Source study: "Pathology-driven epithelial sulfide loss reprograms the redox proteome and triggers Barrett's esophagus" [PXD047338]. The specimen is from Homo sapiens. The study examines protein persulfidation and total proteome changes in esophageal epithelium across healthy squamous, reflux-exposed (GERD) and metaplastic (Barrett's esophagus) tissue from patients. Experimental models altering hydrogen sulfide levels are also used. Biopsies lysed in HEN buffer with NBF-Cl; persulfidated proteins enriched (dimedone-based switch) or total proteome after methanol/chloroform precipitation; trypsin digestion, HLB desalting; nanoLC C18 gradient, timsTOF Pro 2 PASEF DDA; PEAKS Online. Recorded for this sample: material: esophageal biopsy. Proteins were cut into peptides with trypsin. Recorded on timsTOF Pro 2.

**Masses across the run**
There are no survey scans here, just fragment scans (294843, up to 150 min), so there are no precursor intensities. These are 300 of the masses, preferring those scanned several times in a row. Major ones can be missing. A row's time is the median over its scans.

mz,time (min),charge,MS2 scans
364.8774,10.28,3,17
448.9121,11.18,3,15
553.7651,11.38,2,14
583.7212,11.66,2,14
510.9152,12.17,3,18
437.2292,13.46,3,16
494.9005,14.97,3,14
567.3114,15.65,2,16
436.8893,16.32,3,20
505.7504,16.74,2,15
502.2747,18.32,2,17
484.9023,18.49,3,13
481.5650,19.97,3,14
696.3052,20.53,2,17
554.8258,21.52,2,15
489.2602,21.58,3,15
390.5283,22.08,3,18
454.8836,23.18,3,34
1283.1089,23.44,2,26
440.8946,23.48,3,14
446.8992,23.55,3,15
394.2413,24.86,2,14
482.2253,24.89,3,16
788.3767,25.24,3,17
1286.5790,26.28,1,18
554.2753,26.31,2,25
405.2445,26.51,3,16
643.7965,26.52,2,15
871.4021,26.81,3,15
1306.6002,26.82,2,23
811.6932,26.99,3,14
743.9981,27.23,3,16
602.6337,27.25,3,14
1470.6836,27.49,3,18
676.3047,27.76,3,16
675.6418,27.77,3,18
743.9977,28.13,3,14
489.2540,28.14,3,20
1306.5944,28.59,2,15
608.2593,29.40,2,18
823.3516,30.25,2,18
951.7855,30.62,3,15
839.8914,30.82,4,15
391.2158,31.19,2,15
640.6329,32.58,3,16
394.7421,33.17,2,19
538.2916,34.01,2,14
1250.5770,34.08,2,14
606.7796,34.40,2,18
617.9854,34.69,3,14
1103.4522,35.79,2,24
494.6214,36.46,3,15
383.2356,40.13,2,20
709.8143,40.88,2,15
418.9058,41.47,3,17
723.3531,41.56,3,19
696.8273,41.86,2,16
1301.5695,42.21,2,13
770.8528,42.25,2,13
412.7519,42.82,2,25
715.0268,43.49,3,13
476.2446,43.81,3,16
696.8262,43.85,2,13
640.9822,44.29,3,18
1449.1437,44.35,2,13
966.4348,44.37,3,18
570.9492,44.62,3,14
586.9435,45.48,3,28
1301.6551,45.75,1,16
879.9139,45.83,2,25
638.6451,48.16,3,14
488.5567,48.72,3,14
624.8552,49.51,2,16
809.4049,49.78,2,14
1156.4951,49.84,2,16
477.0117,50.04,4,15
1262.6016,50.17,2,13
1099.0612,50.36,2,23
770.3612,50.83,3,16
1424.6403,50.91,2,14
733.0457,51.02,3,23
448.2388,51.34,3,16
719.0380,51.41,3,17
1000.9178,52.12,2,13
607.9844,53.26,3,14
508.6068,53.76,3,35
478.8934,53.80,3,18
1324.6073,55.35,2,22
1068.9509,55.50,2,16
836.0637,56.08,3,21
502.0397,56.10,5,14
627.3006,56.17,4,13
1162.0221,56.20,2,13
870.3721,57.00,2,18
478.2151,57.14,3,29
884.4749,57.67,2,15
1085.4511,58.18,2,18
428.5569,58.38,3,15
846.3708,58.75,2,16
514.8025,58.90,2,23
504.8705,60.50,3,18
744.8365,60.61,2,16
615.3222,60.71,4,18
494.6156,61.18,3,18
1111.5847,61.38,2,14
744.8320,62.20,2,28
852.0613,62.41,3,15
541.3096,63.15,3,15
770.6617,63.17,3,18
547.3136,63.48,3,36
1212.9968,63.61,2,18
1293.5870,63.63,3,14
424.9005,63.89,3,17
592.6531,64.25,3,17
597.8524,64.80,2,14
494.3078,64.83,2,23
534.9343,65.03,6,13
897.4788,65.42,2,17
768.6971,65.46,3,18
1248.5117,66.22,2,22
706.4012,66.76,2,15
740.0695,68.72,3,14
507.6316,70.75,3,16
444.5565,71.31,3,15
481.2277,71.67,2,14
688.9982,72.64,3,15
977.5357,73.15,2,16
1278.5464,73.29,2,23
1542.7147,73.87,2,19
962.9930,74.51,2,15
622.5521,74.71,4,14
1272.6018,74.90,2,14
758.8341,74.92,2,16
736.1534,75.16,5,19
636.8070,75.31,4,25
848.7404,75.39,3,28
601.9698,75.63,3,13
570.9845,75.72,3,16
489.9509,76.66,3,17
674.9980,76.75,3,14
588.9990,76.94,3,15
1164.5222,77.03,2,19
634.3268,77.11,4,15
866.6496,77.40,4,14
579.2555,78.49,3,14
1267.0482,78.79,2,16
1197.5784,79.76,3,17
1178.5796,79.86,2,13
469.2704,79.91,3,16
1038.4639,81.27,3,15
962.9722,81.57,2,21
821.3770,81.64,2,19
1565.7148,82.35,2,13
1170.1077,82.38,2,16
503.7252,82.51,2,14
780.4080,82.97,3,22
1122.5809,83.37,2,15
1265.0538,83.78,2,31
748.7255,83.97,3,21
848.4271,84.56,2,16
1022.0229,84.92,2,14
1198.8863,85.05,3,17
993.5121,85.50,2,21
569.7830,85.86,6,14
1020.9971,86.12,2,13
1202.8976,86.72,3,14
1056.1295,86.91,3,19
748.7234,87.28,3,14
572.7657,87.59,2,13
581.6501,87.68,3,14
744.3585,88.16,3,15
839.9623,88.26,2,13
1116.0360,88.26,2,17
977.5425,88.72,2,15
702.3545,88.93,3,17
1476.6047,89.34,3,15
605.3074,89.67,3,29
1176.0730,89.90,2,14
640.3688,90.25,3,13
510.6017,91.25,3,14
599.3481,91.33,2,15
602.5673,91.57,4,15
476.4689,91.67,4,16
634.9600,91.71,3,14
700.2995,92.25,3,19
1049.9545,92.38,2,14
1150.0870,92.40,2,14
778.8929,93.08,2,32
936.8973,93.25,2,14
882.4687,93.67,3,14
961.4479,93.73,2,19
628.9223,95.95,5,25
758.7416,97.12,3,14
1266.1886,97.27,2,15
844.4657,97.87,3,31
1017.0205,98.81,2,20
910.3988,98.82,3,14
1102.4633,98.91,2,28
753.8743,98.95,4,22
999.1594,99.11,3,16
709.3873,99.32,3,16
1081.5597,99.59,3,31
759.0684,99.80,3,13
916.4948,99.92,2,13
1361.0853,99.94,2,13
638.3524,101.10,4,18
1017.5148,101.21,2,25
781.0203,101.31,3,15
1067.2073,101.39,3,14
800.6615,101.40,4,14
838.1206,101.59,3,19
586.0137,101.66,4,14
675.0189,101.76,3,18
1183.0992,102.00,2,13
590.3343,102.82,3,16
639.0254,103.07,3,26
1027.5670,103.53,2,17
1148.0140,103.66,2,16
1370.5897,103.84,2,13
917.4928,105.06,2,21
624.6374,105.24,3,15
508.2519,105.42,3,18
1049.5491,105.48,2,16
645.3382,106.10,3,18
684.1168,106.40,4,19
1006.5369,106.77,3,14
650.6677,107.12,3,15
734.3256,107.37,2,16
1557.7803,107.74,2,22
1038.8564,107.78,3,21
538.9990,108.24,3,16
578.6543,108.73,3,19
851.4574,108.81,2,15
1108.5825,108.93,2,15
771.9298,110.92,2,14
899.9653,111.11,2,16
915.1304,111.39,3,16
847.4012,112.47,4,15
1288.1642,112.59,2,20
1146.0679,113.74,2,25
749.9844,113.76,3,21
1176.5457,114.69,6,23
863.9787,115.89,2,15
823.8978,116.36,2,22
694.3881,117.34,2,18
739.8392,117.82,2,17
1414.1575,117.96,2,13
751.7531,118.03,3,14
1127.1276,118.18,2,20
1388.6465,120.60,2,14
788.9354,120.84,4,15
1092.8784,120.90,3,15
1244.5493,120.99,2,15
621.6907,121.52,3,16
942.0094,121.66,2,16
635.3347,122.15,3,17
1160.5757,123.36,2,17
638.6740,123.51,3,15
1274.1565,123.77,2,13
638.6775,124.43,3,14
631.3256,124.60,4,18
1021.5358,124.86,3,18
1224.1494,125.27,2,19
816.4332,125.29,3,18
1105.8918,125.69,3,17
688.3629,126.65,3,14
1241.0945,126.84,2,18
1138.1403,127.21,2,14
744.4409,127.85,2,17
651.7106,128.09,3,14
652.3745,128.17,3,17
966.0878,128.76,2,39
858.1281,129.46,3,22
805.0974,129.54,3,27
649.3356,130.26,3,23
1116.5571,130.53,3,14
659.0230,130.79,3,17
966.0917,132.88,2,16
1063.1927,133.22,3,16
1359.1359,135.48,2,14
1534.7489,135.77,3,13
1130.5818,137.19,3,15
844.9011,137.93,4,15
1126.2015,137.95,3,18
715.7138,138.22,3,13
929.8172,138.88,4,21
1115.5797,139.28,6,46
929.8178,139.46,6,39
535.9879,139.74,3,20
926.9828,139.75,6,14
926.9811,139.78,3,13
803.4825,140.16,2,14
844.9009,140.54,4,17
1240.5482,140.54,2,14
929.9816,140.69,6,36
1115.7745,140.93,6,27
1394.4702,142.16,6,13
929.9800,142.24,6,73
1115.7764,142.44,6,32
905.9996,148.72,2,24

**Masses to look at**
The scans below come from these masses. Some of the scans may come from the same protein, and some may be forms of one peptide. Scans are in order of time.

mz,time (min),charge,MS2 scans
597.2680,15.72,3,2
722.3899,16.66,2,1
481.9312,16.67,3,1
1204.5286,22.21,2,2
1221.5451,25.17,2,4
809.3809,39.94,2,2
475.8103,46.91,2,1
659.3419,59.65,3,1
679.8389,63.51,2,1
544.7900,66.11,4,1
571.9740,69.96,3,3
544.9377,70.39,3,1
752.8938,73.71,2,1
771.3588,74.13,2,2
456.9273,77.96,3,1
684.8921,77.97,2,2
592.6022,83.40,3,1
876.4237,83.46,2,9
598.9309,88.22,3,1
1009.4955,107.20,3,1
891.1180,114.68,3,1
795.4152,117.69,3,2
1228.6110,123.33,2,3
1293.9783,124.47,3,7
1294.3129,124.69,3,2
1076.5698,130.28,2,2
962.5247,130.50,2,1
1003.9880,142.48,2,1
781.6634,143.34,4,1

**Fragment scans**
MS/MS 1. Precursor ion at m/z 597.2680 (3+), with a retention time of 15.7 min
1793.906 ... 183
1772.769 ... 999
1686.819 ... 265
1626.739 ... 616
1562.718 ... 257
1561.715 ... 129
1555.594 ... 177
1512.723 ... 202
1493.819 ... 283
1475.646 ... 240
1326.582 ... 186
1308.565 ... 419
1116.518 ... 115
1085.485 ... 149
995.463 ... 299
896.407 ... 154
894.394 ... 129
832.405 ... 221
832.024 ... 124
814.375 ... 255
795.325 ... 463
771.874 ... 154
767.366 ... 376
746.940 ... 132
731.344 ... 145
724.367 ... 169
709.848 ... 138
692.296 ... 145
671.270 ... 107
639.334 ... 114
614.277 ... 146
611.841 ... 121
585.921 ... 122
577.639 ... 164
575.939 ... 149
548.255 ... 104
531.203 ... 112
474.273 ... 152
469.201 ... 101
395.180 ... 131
Assignment: YDGKW(ox)EVEEM(ox)KESK
Match confidence: 40%
Competing matches: other 60%
From: Calnexin (CANX, P27824), if the peptide is right
Explained peaks:
y6: 767.37
b6: 795.33
y7-CH4SO: 832.41
b7: 894.39
y7: 896.41
y8: 995.46
y10-H2O: 1308.57
y10: 1326.58
y13-CH4SO: 1562.72
y13: 1626.74

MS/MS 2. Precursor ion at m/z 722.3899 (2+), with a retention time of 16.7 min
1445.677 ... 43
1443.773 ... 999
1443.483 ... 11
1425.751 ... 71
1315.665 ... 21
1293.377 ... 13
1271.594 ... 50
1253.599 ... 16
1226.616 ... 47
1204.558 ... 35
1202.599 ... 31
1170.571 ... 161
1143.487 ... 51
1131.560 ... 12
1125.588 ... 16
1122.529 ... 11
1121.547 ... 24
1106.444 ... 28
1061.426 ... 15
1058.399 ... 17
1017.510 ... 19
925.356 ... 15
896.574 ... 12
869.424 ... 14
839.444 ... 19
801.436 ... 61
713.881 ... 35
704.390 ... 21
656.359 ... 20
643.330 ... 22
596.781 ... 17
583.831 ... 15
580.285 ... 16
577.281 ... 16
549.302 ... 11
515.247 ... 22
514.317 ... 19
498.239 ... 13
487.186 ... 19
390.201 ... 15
Assignment: KLANSEPVGTQTAK
Match confidence: 90%
From: Microtubule-actin cross-linking factor 1, isoforms 1/2/3/4/5 (MACF1, Q9UPN3)
Explained peaks:
b6: 643.33
y7: 704.39
p-NH3(2+): 713.88
y8: 801.44
b8: 839.44
y10: 1017.51
b11: 1125.59
y11: 1131.56
y12: 1202.60
b12: 1226.62
y13: 1315.67
p: 1443.77

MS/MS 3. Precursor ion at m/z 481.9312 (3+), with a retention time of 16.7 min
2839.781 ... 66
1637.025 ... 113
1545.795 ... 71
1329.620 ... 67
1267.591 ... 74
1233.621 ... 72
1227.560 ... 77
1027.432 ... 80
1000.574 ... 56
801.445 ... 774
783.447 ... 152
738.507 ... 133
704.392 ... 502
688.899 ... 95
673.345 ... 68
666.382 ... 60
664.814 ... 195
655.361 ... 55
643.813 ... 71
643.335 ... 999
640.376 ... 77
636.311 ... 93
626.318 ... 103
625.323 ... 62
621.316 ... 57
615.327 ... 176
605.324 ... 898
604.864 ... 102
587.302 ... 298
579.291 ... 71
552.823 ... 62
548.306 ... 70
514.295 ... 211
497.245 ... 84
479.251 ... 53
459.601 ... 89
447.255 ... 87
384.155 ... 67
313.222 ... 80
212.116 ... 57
Same neutral mass as scan 2, at another charge and at about the same time. Recurring here: that scan's b6, y7 and y8.
Assignment: KLANSEPVGTQTAK
Match confidence: 99%
From: Microtubule-actin cross-linking factor 1, isoforms 1/2/3/4/5 (MACF1, Q9UPN3)
Explained peaks:
b3: 313.22
y4: 447.26
b5: 514.30
y5: 548.31
y6: 605.32
b6-H2O: 625.32
b6-NH3: 626.32
b6: 643.34
y7: 704.39
y8: 801.45

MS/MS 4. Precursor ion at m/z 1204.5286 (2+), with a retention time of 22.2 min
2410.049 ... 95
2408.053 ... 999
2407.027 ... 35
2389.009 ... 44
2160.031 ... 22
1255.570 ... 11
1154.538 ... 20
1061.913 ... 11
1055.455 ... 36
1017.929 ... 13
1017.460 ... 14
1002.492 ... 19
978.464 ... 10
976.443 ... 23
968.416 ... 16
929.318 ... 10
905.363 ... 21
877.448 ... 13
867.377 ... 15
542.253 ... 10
Assignment: SSLSGQSSM(ox)SGQTVSTTDSSTSNR
Match confidence: 60%
Competing matches: other 40%
From: SAM and SH3 domain-containing protein 1 (SASH1, O94885), if the peptide is right
Explained peaks:
b6-H2O: 542.25
y8: 867.38
y10: 1055.46
y12: 1255.57
p: 2408.05

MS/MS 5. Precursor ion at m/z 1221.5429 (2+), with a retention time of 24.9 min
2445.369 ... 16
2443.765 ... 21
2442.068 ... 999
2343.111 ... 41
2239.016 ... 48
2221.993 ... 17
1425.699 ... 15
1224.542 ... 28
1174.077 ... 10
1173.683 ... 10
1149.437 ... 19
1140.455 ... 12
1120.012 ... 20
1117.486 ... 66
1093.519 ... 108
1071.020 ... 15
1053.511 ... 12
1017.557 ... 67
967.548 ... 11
Assignment: no confident match

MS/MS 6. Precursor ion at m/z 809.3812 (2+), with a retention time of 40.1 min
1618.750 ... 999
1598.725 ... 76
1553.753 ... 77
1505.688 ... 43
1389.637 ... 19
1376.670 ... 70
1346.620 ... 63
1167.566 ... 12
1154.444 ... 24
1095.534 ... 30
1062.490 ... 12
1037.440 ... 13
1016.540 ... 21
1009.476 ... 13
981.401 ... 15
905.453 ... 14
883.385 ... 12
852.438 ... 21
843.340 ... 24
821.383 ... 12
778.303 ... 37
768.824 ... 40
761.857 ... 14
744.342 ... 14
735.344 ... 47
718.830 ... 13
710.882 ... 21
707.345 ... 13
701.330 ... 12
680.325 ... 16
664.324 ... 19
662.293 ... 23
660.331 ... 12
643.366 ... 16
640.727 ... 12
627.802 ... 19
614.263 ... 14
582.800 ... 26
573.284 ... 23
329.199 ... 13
Assignment: IDKTDYM(ox)VGSYGPR
Match confidence: 90%
From: Rho GDP-dissociation inhibitor 1 (ARHGDIA, P52565)
Explained peaks:
y3: 329.20
b5: 573.28
y13-NH3(2+): 744.34
b7: 883.39
b12: 1346.62
y12: 1389.64

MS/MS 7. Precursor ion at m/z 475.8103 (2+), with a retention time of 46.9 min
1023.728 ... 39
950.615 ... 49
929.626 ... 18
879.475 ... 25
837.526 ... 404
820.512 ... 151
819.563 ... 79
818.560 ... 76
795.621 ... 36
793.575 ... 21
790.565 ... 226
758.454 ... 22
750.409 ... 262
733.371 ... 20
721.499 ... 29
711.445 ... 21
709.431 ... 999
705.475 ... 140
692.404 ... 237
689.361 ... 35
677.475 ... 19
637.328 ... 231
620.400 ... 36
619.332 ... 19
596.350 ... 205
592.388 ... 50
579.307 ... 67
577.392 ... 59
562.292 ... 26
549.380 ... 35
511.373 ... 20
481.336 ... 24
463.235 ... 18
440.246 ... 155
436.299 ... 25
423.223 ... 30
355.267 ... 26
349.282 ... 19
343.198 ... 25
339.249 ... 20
Assignment: LKLRPPLN
Match confidence: 99%
From: Calcium-activated chloride channel regulator 4 (CLCA4, Q14CN2)
Explained peaks:
y3: 343.20
b3: 355.27
y4-NH3: 423.22
y4: 440.25
b4: 511.37
y5: 596.35
y6-NH3: 692.40
b6: 705.48
y6: 709.43
a7: 790.57
b7: 818.56
b7 M+1: 819.56
y7-NH3: 820.51
y7: 837.53
p: 950.62

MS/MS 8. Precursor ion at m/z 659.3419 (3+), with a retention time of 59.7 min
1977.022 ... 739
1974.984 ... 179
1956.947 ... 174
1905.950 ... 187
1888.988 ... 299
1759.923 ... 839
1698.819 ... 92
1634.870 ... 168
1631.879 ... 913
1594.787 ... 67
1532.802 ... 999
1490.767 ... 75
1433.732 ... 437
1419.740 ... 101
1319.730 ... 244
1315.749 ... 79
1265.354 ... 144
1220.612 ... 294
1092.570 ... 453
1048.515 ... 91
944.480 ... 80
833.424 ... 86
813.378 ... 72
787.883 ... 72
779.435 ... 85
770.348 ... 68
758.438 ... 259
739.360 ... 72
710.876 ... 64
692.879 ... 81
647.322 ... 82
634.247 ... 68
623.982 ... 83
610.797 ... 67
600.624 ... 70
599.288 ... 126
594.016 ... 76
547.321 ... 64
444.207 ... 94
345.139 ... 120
Assignment: SEGAVVNVQPTDKEFTVR
Match confidence: 90%
From: Immunoglobulin superfamily member 3 (IGSF3, O75054)
Explained peaks:
b4: 345.14
b5: 444.21
b8-NH3: 739.36
y6: 779.44
y9: 1092.57
y10: 1220.61
y12: 1433.73
y13: 1532.80
y14: 1631.88
y16: 1759.92
y17: 1888.99

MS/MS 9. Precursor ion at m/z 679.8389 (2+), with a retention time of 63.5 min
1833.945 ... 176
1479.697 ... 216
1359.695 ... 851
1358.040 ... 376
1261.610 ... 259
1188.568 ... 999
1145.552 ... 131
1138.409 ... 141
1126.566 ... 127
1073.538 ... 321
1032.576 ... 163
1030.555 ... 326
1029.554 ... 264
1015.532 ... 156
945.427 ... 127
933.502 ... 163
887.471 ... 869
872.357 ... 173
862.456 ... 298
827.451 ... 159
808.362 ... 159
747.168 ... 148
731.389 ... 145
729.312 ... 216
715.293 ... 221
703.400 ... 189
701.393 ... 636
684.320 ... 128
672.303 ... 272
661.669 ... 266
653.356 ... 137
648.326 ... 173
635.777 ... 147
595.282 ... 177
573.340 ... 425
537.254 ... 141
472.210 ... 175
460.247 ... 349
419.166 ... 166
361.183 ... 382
Assignment: AVDGEWQIVGER
Match confidence: 99%
From: Immunoglobulin superfamily member 3 (IGSF3, O75054)
Explained peaks:
y3: 361.18
y4: 460.25
b5: 472.21
y5: 573.34
y6: 701.39
y7: 887.47
y9: 1073.54
y10: 1188.57

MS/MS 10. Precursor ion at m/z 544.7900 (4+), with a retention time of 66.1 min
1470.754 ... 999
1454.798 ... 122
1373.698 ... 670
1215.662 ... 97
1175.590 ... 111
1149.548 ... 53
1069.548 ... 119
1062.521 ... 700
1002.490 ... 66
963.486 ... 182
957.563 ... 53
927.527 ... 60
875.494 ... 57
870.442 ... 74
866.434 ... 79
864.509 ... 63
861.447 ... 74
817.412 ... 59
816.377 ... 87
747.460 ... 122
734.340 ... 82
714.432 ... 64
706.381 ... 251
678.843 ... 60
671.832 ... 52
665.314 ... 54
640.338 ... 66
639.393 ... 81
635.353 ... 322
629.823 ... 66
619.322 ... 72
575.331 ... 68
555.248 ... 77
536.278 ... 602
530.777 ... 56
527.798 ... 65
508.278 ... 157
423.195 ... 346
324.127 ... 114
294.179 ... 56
Assignment: HADVIVAPPTLPGRDEPYTK
Match confidence: 90%
From: Calcium-activated chloride channel regulator 4 (CLCA4, Q14CN2)
Explained peaks:
b3: 324.13
b4: 423.20
y4: 508.28
b5: 536.28
int(PGRDE): 555.25
y11-H2O(2+): 629.82
b6: 635.35
y12-NH3(2+): 678.84
b7: 706.38
y6-H2O: 734.34
y9: 1062.52
y10: 1175.59
y12: 1373.70
y13: 1470.75

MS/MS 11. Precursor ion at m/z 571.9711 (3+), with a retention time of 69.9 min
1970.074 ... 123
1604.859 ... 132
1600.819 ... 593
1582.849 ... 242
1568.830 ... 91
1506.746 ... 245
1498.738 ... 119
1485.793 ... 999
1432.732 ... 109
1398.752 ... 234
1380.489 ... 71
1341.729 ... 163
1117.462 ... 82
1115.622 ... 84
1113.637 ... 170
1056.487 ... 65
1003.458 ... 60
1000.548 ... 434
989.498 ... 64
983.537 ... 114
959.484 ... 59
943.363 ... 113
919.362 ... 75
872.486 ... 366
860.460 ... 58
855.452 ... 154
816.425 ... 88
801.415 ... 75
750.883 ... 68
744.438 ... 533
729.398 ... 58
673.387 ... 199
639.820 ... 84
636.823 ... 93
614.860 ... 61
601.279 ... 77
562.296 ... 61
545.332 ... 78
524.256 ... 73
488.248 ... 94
Assignment: LDSGDLLQQAQEIRK
Match confidence: 99%
From: Nicotinate phosphoribosyltransferase (NAPRT, Q6XQN6)
Explained peaks:
y4: 545.33
b6: 601.28
y5: 673.39
y6: 744.44
y7-NH3: 855.45
y7: 872.49
y8-NH3: 983.54
y8: 1000.55
y9: 1113.64
y11: 1341.73
y12: 1398.75
y13: 1485.79
y14-H2O: 1582.85
y14: 1600.82

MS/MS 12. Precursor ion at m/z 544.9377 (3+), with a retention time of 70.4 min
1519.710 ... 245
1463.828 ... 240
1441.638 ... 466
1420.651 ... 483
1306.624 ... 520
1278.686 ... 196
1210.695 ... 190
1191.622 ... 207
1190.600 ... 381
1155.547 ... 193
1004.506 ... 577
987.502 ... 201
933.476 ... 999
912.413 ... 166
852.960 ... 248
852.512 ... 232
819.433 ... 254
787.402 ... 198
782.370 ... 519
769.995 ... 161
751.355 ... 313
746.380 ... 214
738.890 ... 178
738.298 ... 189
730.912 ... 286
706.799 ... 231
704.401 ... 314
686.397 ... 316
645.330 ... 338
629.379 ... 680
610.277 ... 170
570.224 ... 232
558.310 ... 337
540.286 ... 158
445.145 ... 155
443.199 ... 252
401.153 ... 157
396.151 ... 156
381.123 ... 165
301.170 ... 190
Assignment: IVDDWANDGW(ox)GLKK
Match confidence: 70%
Competing matches: other 30%
From: Calnexin (CANX, P27824), if the peptide is right
Explained peaks:
y6: 704.40
y13-H2O(2+): 751.36
y7: 819.43
y8: 933.48
y9-NH3: 987.50
y9: 1004.51
y10: 1190.60
y12: 1420.65
y13: 1519.71

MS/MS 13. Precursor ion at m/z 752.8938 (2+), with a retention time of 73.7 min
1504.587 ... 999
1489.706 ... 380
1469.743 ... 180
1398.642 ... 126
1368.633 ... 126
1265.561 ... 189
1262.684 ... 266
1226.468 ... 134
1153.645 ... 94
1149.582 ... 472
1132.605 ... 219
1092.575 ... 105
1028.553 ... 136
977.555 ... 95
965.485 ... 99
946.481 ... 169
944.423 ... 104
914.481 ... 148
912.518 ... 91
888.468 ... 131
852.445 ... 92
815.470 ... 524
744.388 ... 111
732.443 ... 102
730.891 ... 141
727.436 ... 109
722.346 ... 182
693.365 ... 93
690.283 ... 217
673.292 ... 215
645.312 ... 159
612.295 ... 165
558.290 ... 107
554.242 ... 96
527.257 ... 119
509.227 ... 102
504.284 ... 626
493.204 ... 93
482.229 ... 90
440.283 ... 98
Assignment: NQLGNYPTLPLM(ox)K
Match confidence: 99%
From: SAM and SH3 domain-containing protein 1 (SASH1, O94885)
Explained peaks:
y4-CH4SO: 440.28
y4: 504.28
b5: 527.26
b6-NH3: 673.29
p-NH3(2+): 744.39
y7: 815.47
y9: 1092.58
y11: 1262.68

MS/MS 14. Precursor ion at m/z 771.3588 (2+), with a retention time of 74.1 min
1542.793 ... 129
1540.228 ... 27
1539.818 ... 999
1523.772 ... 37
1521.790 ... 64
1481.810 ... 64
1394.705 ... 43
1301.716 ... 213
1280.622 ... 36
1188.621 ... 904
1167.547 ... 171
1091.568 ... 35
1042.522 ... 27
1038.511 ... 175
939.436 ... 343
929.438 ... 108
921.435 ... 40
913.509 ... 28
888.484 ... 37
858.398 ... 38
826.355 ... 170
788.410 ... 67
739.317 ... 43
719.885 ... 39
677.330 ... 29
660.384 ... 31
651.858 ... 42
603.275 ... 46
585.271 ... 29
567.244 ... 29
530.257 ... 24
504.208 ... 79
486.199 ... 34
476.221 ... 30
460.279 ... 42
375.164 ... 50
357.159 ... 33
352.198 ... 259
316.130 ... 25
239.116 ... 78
Assignment: STWEVISNSEDFK
Match confidence: 99%
From: Calcium-activated chloride channel regulator 4 (CLCA4, Q14CN2)
Explained peaks:
b3-H2O: 357.16
b3: 375.16
b4-H2O: 486.20
b4: 504.21
b5-H2O: 585.27
b5: 603.28
y6: 739.32
y7: 826.36
y8-H2O: 921.44
y8: 939.44
y9: 1038.51
y10: 1167.55
Probable co-eluting peptide: THLPGFVEQAEALK, charge 2, m/z 770.41; its peaks: b3 352.20, y7 788.41, y10 1091.57, y11 1188.62, b12 1280.62

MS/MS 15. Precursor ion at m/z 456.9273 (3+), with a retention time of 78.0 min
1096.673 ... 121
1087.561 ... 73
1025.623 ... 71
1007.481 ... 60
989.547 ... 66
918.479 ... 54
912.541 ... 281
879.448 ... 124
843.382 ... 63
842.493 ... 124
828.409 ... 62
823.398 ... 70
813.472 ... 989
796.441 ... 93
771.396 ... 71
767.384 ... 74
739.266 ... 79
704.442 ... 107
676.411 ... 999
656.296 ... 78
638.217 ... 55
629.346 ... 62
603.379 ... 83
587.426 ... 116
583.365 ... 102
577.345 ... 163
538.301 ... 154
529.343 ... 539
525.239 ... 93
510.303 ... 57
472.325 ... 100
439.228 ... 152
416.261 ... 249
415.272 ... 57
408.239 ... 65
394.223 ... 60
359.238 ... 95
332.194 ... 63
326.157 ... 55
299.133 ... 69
Assignment: QSGAIVHFIALGR
Match confidence: 99%
From: Calcium-activated chloride channel regulator 4 (CLCA4, Q14CN2)
Explained peaks:
int(FIA): 332.19
y4: 416.26
b5-H2O: 439.23
y5: 529.34
b6-H2O: 538.30
y11(2+): 577.35
y6: 676.41
y7-NH3: 796.44
y7: 813.47
y8: 912.54
y9: 1025.62

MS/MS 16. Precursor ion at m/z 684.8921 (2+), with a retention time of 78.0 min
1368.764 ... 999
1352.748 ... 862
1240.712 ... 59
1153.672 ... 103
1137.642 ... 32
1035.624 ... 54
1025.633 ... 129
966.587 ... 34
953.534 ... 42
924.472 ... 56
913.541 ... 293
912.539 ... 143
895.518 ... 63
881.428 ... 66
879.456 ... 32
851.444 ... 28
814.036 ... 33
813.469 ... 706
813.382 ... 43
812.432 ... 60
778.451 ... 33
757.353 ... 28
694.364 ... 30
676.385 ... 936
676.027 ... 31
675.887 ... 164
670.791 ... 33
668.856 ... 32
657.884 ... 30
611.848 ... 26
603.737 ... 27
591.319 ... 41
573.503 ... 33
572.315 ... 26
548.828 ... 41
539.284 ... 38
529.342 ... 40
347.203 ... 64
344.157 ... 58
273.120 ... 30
Same neutral mass as scan 15, in a different charge state and at about the same time. Recurring here: scan 15's y5, y7, y8 and y9.
Assignment: QSGAIVHFIALGR
Match confidence: 99%
From: Calcium-activated chloride channel regulator 4 (CLCA4, Q14CN2)
Explained peaks:
b3: 273.12
b4: 344.16
y5: 529.34
b6-NH3: 539.28
y10(2+): 548.83
y12-H2O(2+): 611.85
p-H2O(2+): 675.89
p-NH3(2+): 676.39
y7: 813.47
y8-NH3: 895.52
y8: 912.54
b9: 953.53
y9: 1025.63
b11: 1137.64
y11: 1153.67
y12: 1240.71
p: 1368.76

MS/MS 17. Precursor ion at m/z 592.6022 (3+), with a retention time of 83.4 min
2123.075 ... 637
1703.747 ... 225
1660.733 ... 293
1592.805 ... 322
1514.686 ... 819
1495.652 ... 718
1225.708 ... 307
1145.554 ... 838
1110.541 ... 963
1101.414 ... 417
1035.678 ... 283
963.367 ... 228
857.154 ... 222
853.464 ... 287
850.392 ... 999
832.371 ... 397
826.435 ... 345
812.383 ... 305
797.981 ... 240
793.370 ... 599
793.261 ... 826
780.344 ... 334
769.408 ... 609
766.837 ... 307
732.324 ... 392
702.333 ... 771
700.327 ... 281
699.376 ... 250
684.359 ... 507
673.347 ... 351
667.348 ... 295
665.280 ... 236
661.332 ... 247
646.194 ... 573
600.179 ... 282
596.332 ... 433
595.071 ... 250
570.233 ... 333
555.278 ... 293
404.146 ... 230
Assignment: AEEYEFLTPVEEAPK + an aluminium ion in place of three protons (+23.958 Da) (site open)
Match confidence: 40%
Competing matches: other 60%
From: Rho GDP-dissociation inhibitor 1 (ARHGDIA, P52565), if the peptide is right
Explained peaks:
y5-H2O: 555.28
b5: 646.19
y7: 769.41
b6: 793.26

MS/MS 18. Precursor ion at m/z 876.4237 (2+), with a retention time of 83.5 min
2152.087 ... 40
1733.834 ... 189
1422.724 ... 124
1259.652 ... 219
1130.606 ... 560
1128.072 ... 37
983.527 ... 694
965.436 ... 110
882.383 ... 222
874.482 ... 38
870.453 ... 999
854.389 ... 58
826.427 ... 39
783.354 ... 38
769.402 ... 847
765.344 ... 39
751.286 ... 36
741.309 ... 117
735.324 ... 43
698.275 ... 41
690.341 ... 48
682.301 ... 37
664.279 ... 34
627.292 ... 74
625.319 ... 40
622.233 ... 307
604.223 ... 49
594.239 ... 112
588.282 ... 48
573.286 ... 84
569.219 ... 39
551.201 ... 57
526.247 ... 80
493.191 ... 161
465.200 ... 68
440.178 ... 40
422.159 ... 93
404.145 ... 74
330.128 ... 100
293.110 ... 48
Assignment: AEEYEFLTPVEEAPK
Match confidence: 99%
From: Rho GDP-dissociation inhibitor 1 (ARHGDIA, P52565)
Explained peaks:
int(EY): 293.11
b3: 330.13
int(YEF): 440.18
b4: 493.19
int(PVEEA): 526.25
int(EYEF): 569.22
y5: 573.29
a5: 594.24
b5-H2O: 604.22
b5: 622.23
b6-H2O: 751.29
y7: 769.40
a7: 854.39
y8: 870.45
b7: 882.38
y10: 1130.61
y11: 1259.65

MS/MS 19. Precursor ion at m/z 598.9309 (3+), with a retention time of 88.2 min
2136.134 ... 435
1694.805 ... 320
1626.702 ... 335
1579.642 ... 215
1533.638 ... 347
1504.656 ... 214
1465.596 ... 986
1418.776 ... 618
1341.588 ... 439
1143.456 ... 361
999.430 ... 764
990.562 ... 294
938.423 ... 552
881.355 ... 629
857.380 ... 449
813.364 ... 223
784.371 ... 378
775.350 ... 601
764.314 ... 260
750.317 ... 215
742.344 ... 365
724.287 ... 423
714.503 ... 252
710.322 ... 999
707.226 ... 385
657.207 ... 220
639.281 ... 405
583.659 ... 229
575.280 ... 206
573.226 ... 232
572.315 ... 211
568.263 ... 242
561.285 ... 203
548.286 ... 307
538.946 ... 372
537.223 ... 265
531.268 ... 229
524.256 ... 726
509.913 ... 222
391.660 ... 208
Assignment: APVPTGEVYFADSFDR plus an aluminium ion in place of three protons (+23.958 Da), site not determined
Match confidence: 40%
Competing matches: other 60%
From: Calnexin (CANX, P27824), if the peptide is right
Explained peaks:
y4: 524.26
y5: 639.28
y6: 710.32
y13(2+): 764.31
b8: 775.35
y7: 857.38
b9: 938.42
y14: 1626.70

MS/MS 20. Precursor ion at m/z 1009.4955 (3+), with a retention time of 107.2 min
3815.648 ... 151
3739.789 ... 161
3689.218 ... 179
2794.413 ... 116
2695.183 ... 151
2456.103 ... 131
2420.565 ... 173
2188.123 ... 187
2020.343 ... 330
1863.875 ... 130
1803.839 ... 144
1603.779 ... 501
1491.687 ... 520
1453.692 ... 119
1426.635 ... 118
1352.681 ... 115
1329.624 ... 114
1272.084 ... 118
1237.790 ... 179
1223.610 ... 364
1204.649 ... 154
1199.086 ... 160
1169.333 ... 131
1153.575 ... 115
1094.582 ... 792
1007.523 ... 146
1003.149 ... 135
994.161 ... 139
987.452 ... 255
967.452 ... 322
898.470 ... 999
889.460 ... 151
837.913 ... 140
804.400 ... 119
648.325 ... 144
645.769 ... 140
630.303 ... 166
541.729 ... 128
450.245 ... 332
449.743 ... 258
Assignment: LLGSDGSPLM(ox)DM(ox)LQLAEEPVPQAGQELR
Match confidence: 90%
From: Nicotinate phosphoribosyltransferase (NAPRT, Q6XQN6)
Explained peaks:
y8(2+): 449.74
b7: 630.30
y16(2+): 889.46
y8: 898.47
y10: 1094.58
y21(2+): 1199.09
y11: 1223.61
y12: 1352.68
b15: 1603.78
b17: 1803.84

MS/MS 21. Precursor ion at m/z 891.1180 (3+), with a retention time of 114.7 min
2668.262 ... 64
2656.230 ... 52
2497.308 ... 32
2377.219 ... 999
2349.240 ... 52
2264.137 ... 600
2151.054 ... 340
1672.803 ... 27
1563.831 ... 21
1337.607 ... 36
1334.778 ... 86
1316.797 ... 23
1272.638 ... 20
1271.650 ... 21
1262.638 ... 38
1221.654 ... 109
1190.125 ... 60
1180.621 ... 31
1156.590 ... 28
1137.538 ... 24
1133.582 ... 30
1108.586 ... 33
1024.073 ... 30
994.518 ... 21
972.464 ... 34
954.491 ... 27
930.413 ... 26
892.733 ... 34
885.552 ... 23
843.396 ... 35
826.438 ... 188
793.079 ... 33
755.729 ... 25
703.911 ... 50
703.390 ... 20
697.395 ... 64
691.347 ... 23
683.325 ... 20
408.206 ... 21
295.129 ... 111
Assignment: RAAGEVLEPANLLAEEKDEDLLFE
Match confidence: 99%
From: V-type proton ATPase subunit D (ATP6V1D, Q9Y5K8)
Explained peaks:
y2: 295.13
y3: 408.21
b7: 697.40
b14(2+): 703.39
b8: 826.44
b10: 994.52
b11: 1108.59
y9: 1137.54
b12: 1221.65
b23(2+): 1262.64
y11: 1337.61
b20: 2151.05
b21: 2264.14
b22: 2377.22

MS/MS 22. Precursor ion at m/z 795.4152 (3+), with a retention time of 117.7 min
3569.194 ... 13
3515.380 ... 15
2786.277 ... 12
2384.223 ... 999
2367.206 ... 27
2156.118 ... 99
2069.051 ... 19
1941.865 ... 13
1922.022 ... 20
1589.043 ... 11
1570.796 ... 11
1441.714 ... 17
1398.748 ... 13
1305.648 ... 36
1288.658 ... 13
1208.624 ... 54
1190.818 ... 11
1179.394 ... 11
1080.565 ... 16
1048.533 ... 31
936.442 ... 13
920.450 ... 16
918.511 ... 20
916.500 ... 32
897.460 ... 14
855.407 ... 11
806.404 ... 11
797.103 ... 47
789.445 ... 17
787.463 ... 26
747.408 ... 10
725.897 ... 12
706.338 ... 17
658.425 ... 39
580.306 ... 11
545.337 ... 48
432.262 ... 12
Assignment: DLSFKDTQLKEYEELLASVR
Match confidence: 99%
From: Protein POF1B (POF1B, Q8WVV4)
Explained peaks:
y4: 432.26
y5: 545.34
b10-NH3(2+): 580.31
y6: 658.43
b6: 706.34
y7: 787.46
y13(2+): 789.45
b14-NH3(2+): 855.41
y15(2+): 897.46
y8: 916.50
b15(2+): 920.45
b9: 1048.53
y10: 1208.62
b11-NH3: 1288.66
b11: 1305.65
y16: 1922.02
y17: 2069.05
y18: 2156.12
p: 2384.22

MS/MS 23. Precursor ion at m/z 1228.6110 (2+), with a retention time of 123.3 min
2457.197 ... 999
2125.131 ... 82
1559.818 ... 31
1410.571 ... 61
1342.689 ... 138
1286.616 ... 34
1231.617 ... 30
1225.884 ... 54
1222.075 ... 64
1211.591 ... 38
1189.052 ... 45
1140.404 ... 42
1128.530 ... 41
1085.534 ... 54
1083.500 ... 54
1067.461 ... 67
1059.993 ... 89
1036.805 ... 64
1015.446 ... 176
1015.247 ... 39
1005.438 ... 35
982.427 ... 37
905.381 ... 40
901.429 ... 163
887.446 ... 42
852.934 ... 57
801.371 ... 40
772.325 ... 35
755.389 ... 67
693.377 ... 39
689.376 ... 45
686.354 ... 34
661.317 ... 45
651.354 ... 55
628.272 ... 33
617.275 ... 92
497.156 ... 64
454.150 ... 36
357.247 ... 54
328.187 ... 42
Assignment: LNNNGFEDIVIVIDPSVPEDEK
Match confidence: 60%
Competing matches: other 40%
From: Calcium-activated chloride channel regulator 4 (CLCA4, Q14CN2), if the peptide is right
Explained peaks:
y5: 617.28
b7-NH3: 772.33
y9: 1015.45
y10: 1128.53
b11-H2O: 1211.59

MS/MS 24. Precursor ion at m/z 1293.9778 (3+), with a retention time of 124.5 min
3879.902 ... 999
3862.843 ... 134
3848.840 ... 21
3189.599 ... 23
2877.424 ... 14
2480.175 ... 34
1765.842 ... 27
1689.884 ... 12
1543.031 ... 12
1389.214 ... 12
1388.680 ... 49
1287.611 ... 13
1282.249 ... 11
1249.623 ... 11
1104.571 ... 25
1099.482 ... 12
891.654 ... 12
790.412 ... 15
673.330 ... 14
Assignment: TASGGAFVVSQVPSLPLPDQYPPSQITDLDATVHEDK
Match confidence: 60%
Competing matches: other 40%
From: Calcium-activated chloride channel regulator 4 (CLCA4, Q14CN2), if the peptide is right
Explained peaks:
b8-H2O: 673.33
b9: 790.41
b12: 1104.57
y25(2+): 1388.68
y16: 1765.84
y29: 3189.60

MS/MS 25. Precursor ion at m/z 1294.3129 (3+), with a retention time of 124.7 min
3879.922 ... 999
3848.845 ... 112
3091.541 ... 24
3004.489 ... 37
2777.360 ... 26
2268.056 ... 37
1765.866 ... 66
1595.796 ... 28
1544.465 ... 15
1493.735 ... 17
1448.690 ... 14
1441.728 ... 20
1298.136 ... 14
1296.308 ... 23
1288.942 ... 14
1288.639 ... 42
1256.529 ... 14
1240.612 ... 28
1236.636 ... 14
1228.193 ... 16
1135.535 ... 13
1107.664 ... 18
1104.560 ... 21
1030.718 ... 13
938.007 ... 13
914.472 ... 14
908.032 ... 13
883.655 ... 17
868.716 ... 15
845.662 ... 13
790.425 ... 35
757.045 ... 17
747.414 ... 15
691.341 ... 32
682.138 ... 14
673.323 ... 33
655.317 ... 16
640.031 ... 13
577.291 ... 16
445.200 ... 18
Assignment: TASGGAFVVSQVPSLPLPDQ(deam)YPPSQITDLDATVHEDK
Match confidence: 85%
Competing matches: other 15%
From: Calcium-activated chloride channel regulator 4 (CLCA4, Q14CN2)
Explained peaks:
b6: 445.20
b8-H2O: 673.32
b8: 691.34
b9: 790.43
b12: 1104.56
y20(2+): 1135.54
y22(2+): 1240.61
b14: 1288.64
y27-H2O(2+): 1493.74
y29(2+): 1595.80
y16: 1765.87
y25: 2777.36
y27: 3004.49
y28: 3091.54

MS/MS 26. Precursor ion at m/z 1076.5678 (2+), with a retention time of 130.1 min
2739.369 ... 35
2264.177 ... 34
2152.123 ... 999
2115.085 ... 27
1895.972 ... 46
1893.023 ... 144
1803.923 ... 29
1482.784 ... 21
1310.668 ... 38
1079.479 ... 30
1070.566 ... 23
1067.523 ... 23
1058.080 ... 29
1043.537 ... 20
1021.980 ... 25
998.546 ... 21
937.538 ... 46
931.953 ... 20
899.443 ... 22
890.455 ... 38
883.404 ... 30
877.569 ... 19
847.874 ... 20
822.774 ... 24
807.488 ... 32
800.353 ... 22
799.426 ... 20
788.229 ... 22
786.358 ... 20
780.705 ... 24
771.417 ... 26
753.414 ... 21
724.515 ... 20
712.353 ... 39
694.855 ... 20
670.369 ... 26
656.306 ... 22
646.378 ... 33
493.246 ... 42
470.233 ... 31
Assignment: ASTPISITALEM(ox)GFAVTAISR
Match confidence: 90%
From: Immunoglobulin superfamily member 3 (IGSF3, O75054)
Explained peaks:
y6: 646.38
b7: 670.37
b8-H2O: 753.41
b8: 771.42
b10-H2O: 937.54
y12: 1310.67
y14: 1482.78
y18: 1893.02
p: 2152.12

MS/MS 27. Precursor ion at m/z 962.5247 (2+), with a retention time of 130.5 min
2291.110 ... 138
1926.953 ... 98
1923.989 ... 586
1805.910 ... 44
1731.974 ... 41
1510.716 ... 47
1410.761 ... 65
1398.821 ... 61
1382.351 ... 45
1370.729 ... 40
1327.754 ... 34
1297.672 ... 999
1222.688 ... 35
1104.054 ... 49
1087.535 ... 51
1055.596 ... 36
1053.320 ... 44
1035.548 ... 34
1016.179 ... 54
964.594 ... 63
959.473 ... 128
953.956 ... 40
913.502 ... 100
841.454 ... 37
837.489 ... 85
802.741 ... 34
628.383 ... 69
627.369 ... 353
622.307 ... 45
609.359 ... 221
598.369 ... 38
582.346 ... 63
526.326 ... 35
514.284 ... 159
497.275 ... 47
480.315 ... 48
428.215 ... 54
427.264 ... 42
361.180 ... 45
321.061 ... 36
Assignment: LETVALPLQGLEDLAADR
Match confidence: 90%
From: Microtubule-actin cross-linking factor 1, isoforms 1/2/3/4/5 (MACF1, Q9UPN3)
Explained peaks:
y3: 361.18
int(QGLE): 428.22
b5: 514.28
b6-H2O: 609.36
b6: 627.37
y16(2+): 841.45
y9: 959.47
y10: 1087.54
y12: 1297.67
y13: 1410.76

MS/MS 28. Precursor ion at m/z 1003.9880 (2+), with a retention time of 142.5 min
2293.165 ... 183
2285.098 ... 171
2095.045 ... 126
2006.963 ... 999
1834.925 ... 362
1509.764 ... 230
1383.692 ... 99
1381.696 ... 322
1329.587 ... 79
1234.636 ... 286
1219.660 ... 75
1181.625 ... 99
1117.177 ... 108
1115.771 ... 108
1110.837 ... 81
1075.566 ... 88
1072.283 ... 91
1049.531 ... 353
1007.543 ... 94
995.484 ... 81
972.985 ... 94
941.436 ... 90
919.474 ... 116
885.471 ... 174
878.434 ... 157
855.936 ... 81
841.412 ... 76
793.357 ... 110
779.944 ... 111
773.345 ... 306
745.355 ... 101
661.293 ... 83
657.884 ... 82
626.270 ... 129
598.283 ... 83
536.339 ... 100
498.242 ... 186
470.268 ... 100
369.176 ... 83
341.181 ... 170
Assignment: N(deam)GPVEGAFSVYSDFLLYK
Match confidence: 85%
Competing matches: other 15%
From: Cathepsin B (CTSB, P07858)
Explained peaks:
a4: 341.18
b4: 369.18
y4: 536.34
a7: 598.28
b7: 626.27
a8: 745.36
b8: 773.35
y7: 885.47
b10-H2O: 941.44
p-NH3(2+): 995.48
y10: 1234.64
y11: 1381.70
y13: 1509.76
y16: 1834.93
p: 2006.96

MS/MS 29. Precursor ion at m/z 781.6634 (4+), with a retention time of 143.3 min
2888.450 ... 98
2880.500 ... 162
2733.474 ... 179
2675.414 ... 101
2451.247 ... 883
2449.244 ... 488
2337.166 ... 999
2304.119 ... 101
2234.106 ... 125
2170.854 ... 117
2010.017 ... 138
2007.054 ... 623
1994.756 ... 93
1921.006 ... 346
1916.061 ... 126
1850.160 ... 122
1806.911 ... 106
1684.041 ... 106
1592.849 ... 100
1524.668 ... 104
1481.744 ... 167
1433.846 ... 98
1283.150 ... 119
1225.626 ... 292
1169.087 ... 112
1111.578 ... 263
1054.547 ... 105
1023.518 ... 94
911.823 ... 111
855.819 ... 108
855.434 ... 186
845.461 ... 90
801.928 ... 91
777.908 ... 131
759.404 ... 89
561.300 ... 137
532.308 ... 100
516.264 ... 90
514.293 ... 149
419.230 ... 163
Assignment: AATFGLILDDVSLTHLTFGKEFTEAVEAK
Match confidence: 90%
From: Prohibitin 1 (PHB1, P35232)
Explained peaks:
int(TFGL): 419.23
b6: 561.30
b15(2+): 777.91
y25(3+): 911.82
y9: 1023.52
y20(2+): 1111.58
y21(2+): 1169.09
y22(2+): 1225.63
y17: 1921.01
y21: 2337.17
y25: 2733.47
y26: 2880.50
b27-H2O: 2888.45

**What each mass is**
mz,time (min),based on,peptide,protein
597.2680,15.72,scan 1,YDGKW(ox)EVEEM(ox)KESK (only a guess),"CANX, if the peptide is right"
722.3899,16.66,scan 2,KLANSEPVGTQTAK,MACF1
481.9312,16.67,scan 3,KLANSEPVGTQTAK,MACF1
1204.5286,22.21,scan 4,SSLSGQSSM(ox)SGQTVSTTDSSTSNR (uncertain),"SASH1, if the peptide is right"
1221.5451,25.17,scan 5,not assigned,-
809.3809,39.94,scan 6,IDKTDYM(ox)VGSYGPR,ARHGDIA
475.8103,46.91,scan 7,LKLRPPLN,CLCA4
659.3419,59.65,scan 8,SEGAVVNVQPTDKEFTVR,IGSF3
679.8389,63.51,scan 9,AVDGEWQIVGER,IGSF3
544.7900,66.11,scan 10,HADVIVAPPTLPGRDEPYTK,CLCA4
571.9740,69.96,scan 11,LDSGDLLQQAQEIRK,NAPRT
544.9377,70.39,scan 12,IVDDWANDGW(ox)GLKK (uncertain),"CANX, if the peptide is right"
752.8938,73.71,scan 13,NQLGNYPTLPLM(ox)K,SASH1
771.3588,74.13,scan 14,STWEVISNSEDFK,CLCA4
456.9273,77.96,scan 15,QSGAIVHFIALGR,CLCA4
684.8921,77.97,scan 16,QSGAIVHFIALGR,CLCA4
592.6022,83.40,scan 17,AEEYEFLTPVEEAPK with an aluminium ion in place of three protons (+23.958 Da); the site is not settled (only a guess),"ARHGDIA, if the peptide is right"
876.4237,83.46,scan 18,AEEYEFLTPVEEAPK,ARHGDIA
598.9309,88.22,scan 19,"APVPTGEVYFADSFDR, carrying an aluminium ion in place of three protons (+23.958 Da) at an undetermined site (only a guess)","CANX, if the peptide is right"
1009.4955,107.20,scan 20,LLGSDGSPLM(ox)DM(ox)LQLAEEPVPQAGQELR,NAPRT
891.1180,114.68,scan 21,RAAGEVLEPANLLAEEKDEDLLFE,ATP6V1D
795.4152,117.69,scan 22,DLSFKDTQLKEYEELLASVR,POF1B
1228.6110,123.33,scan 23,LNNNGFEDIVIVIDPSVPEDEK (uncertain),"CLCA4, if the peptide is right"
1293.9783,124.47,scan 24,TASGGAFVVSQVPSLPLPDQYPPSQITDLDATVHEDK (uncertain),"CLCA4, if the peptide is right"
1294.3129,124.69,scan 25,TASGGAFVVSQVPSLPLPDQ(deam)YPPSQITDLDATVHEDK,CLCA4
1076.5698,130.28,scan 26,ASTPISITALEM(ox)GFAVTAISR,IGSF3
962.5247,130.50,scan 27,LETVALPLQGLEDLAADR,MACF1
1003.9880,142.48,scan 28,N(deam)GPVEGAFSVYSDFLLYK,CTSB
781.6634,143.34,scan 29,AATFGLILDDVSLTHLTFGKEFTEAVEAK,PHB1

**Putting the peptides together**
- Scans 2, 3 and 27: 2 peptides of Microtubule-actin cross-linking factor 1, isoforms 1/2/3/4/5 (MACF1, Q9UPN3). These scans cover residues 4772-4789 and 5475-5488 of its 7388 residues.
- Scans 6 and 18: 2 peptides of Rho GDP-dissociation inhibitor 1 (ARHGDIA, P52565). These scans cover residues 139-167 of its 204 residues. Scan 17 may belong here too.
- Scans 7, 10, 14, 15, 16 and 25: 5 peptides of Calcium-activated chloride channel regulator 4 (CLCA4, Q14CN2). These scans cover residues 100-119, 271-283, 428-440, 689-696 and 733-769 of its 919 residues. Scans 23 and 24 may belong here too.
- Scans 8, 9 and 26: 3 peptides of Immunoglobulin superfamily member 3 (IGSF3, O75054). These scans cover residues 267-284, 519-530 and 532-552 of its 1194 residues.
- Scans 11 and 20: 2 peptides of Nicotinate phosphoribosyltransferase (NAPRT, Q6XQN6). These scans cover residues 319-333 and 426-453 of its 538 residues.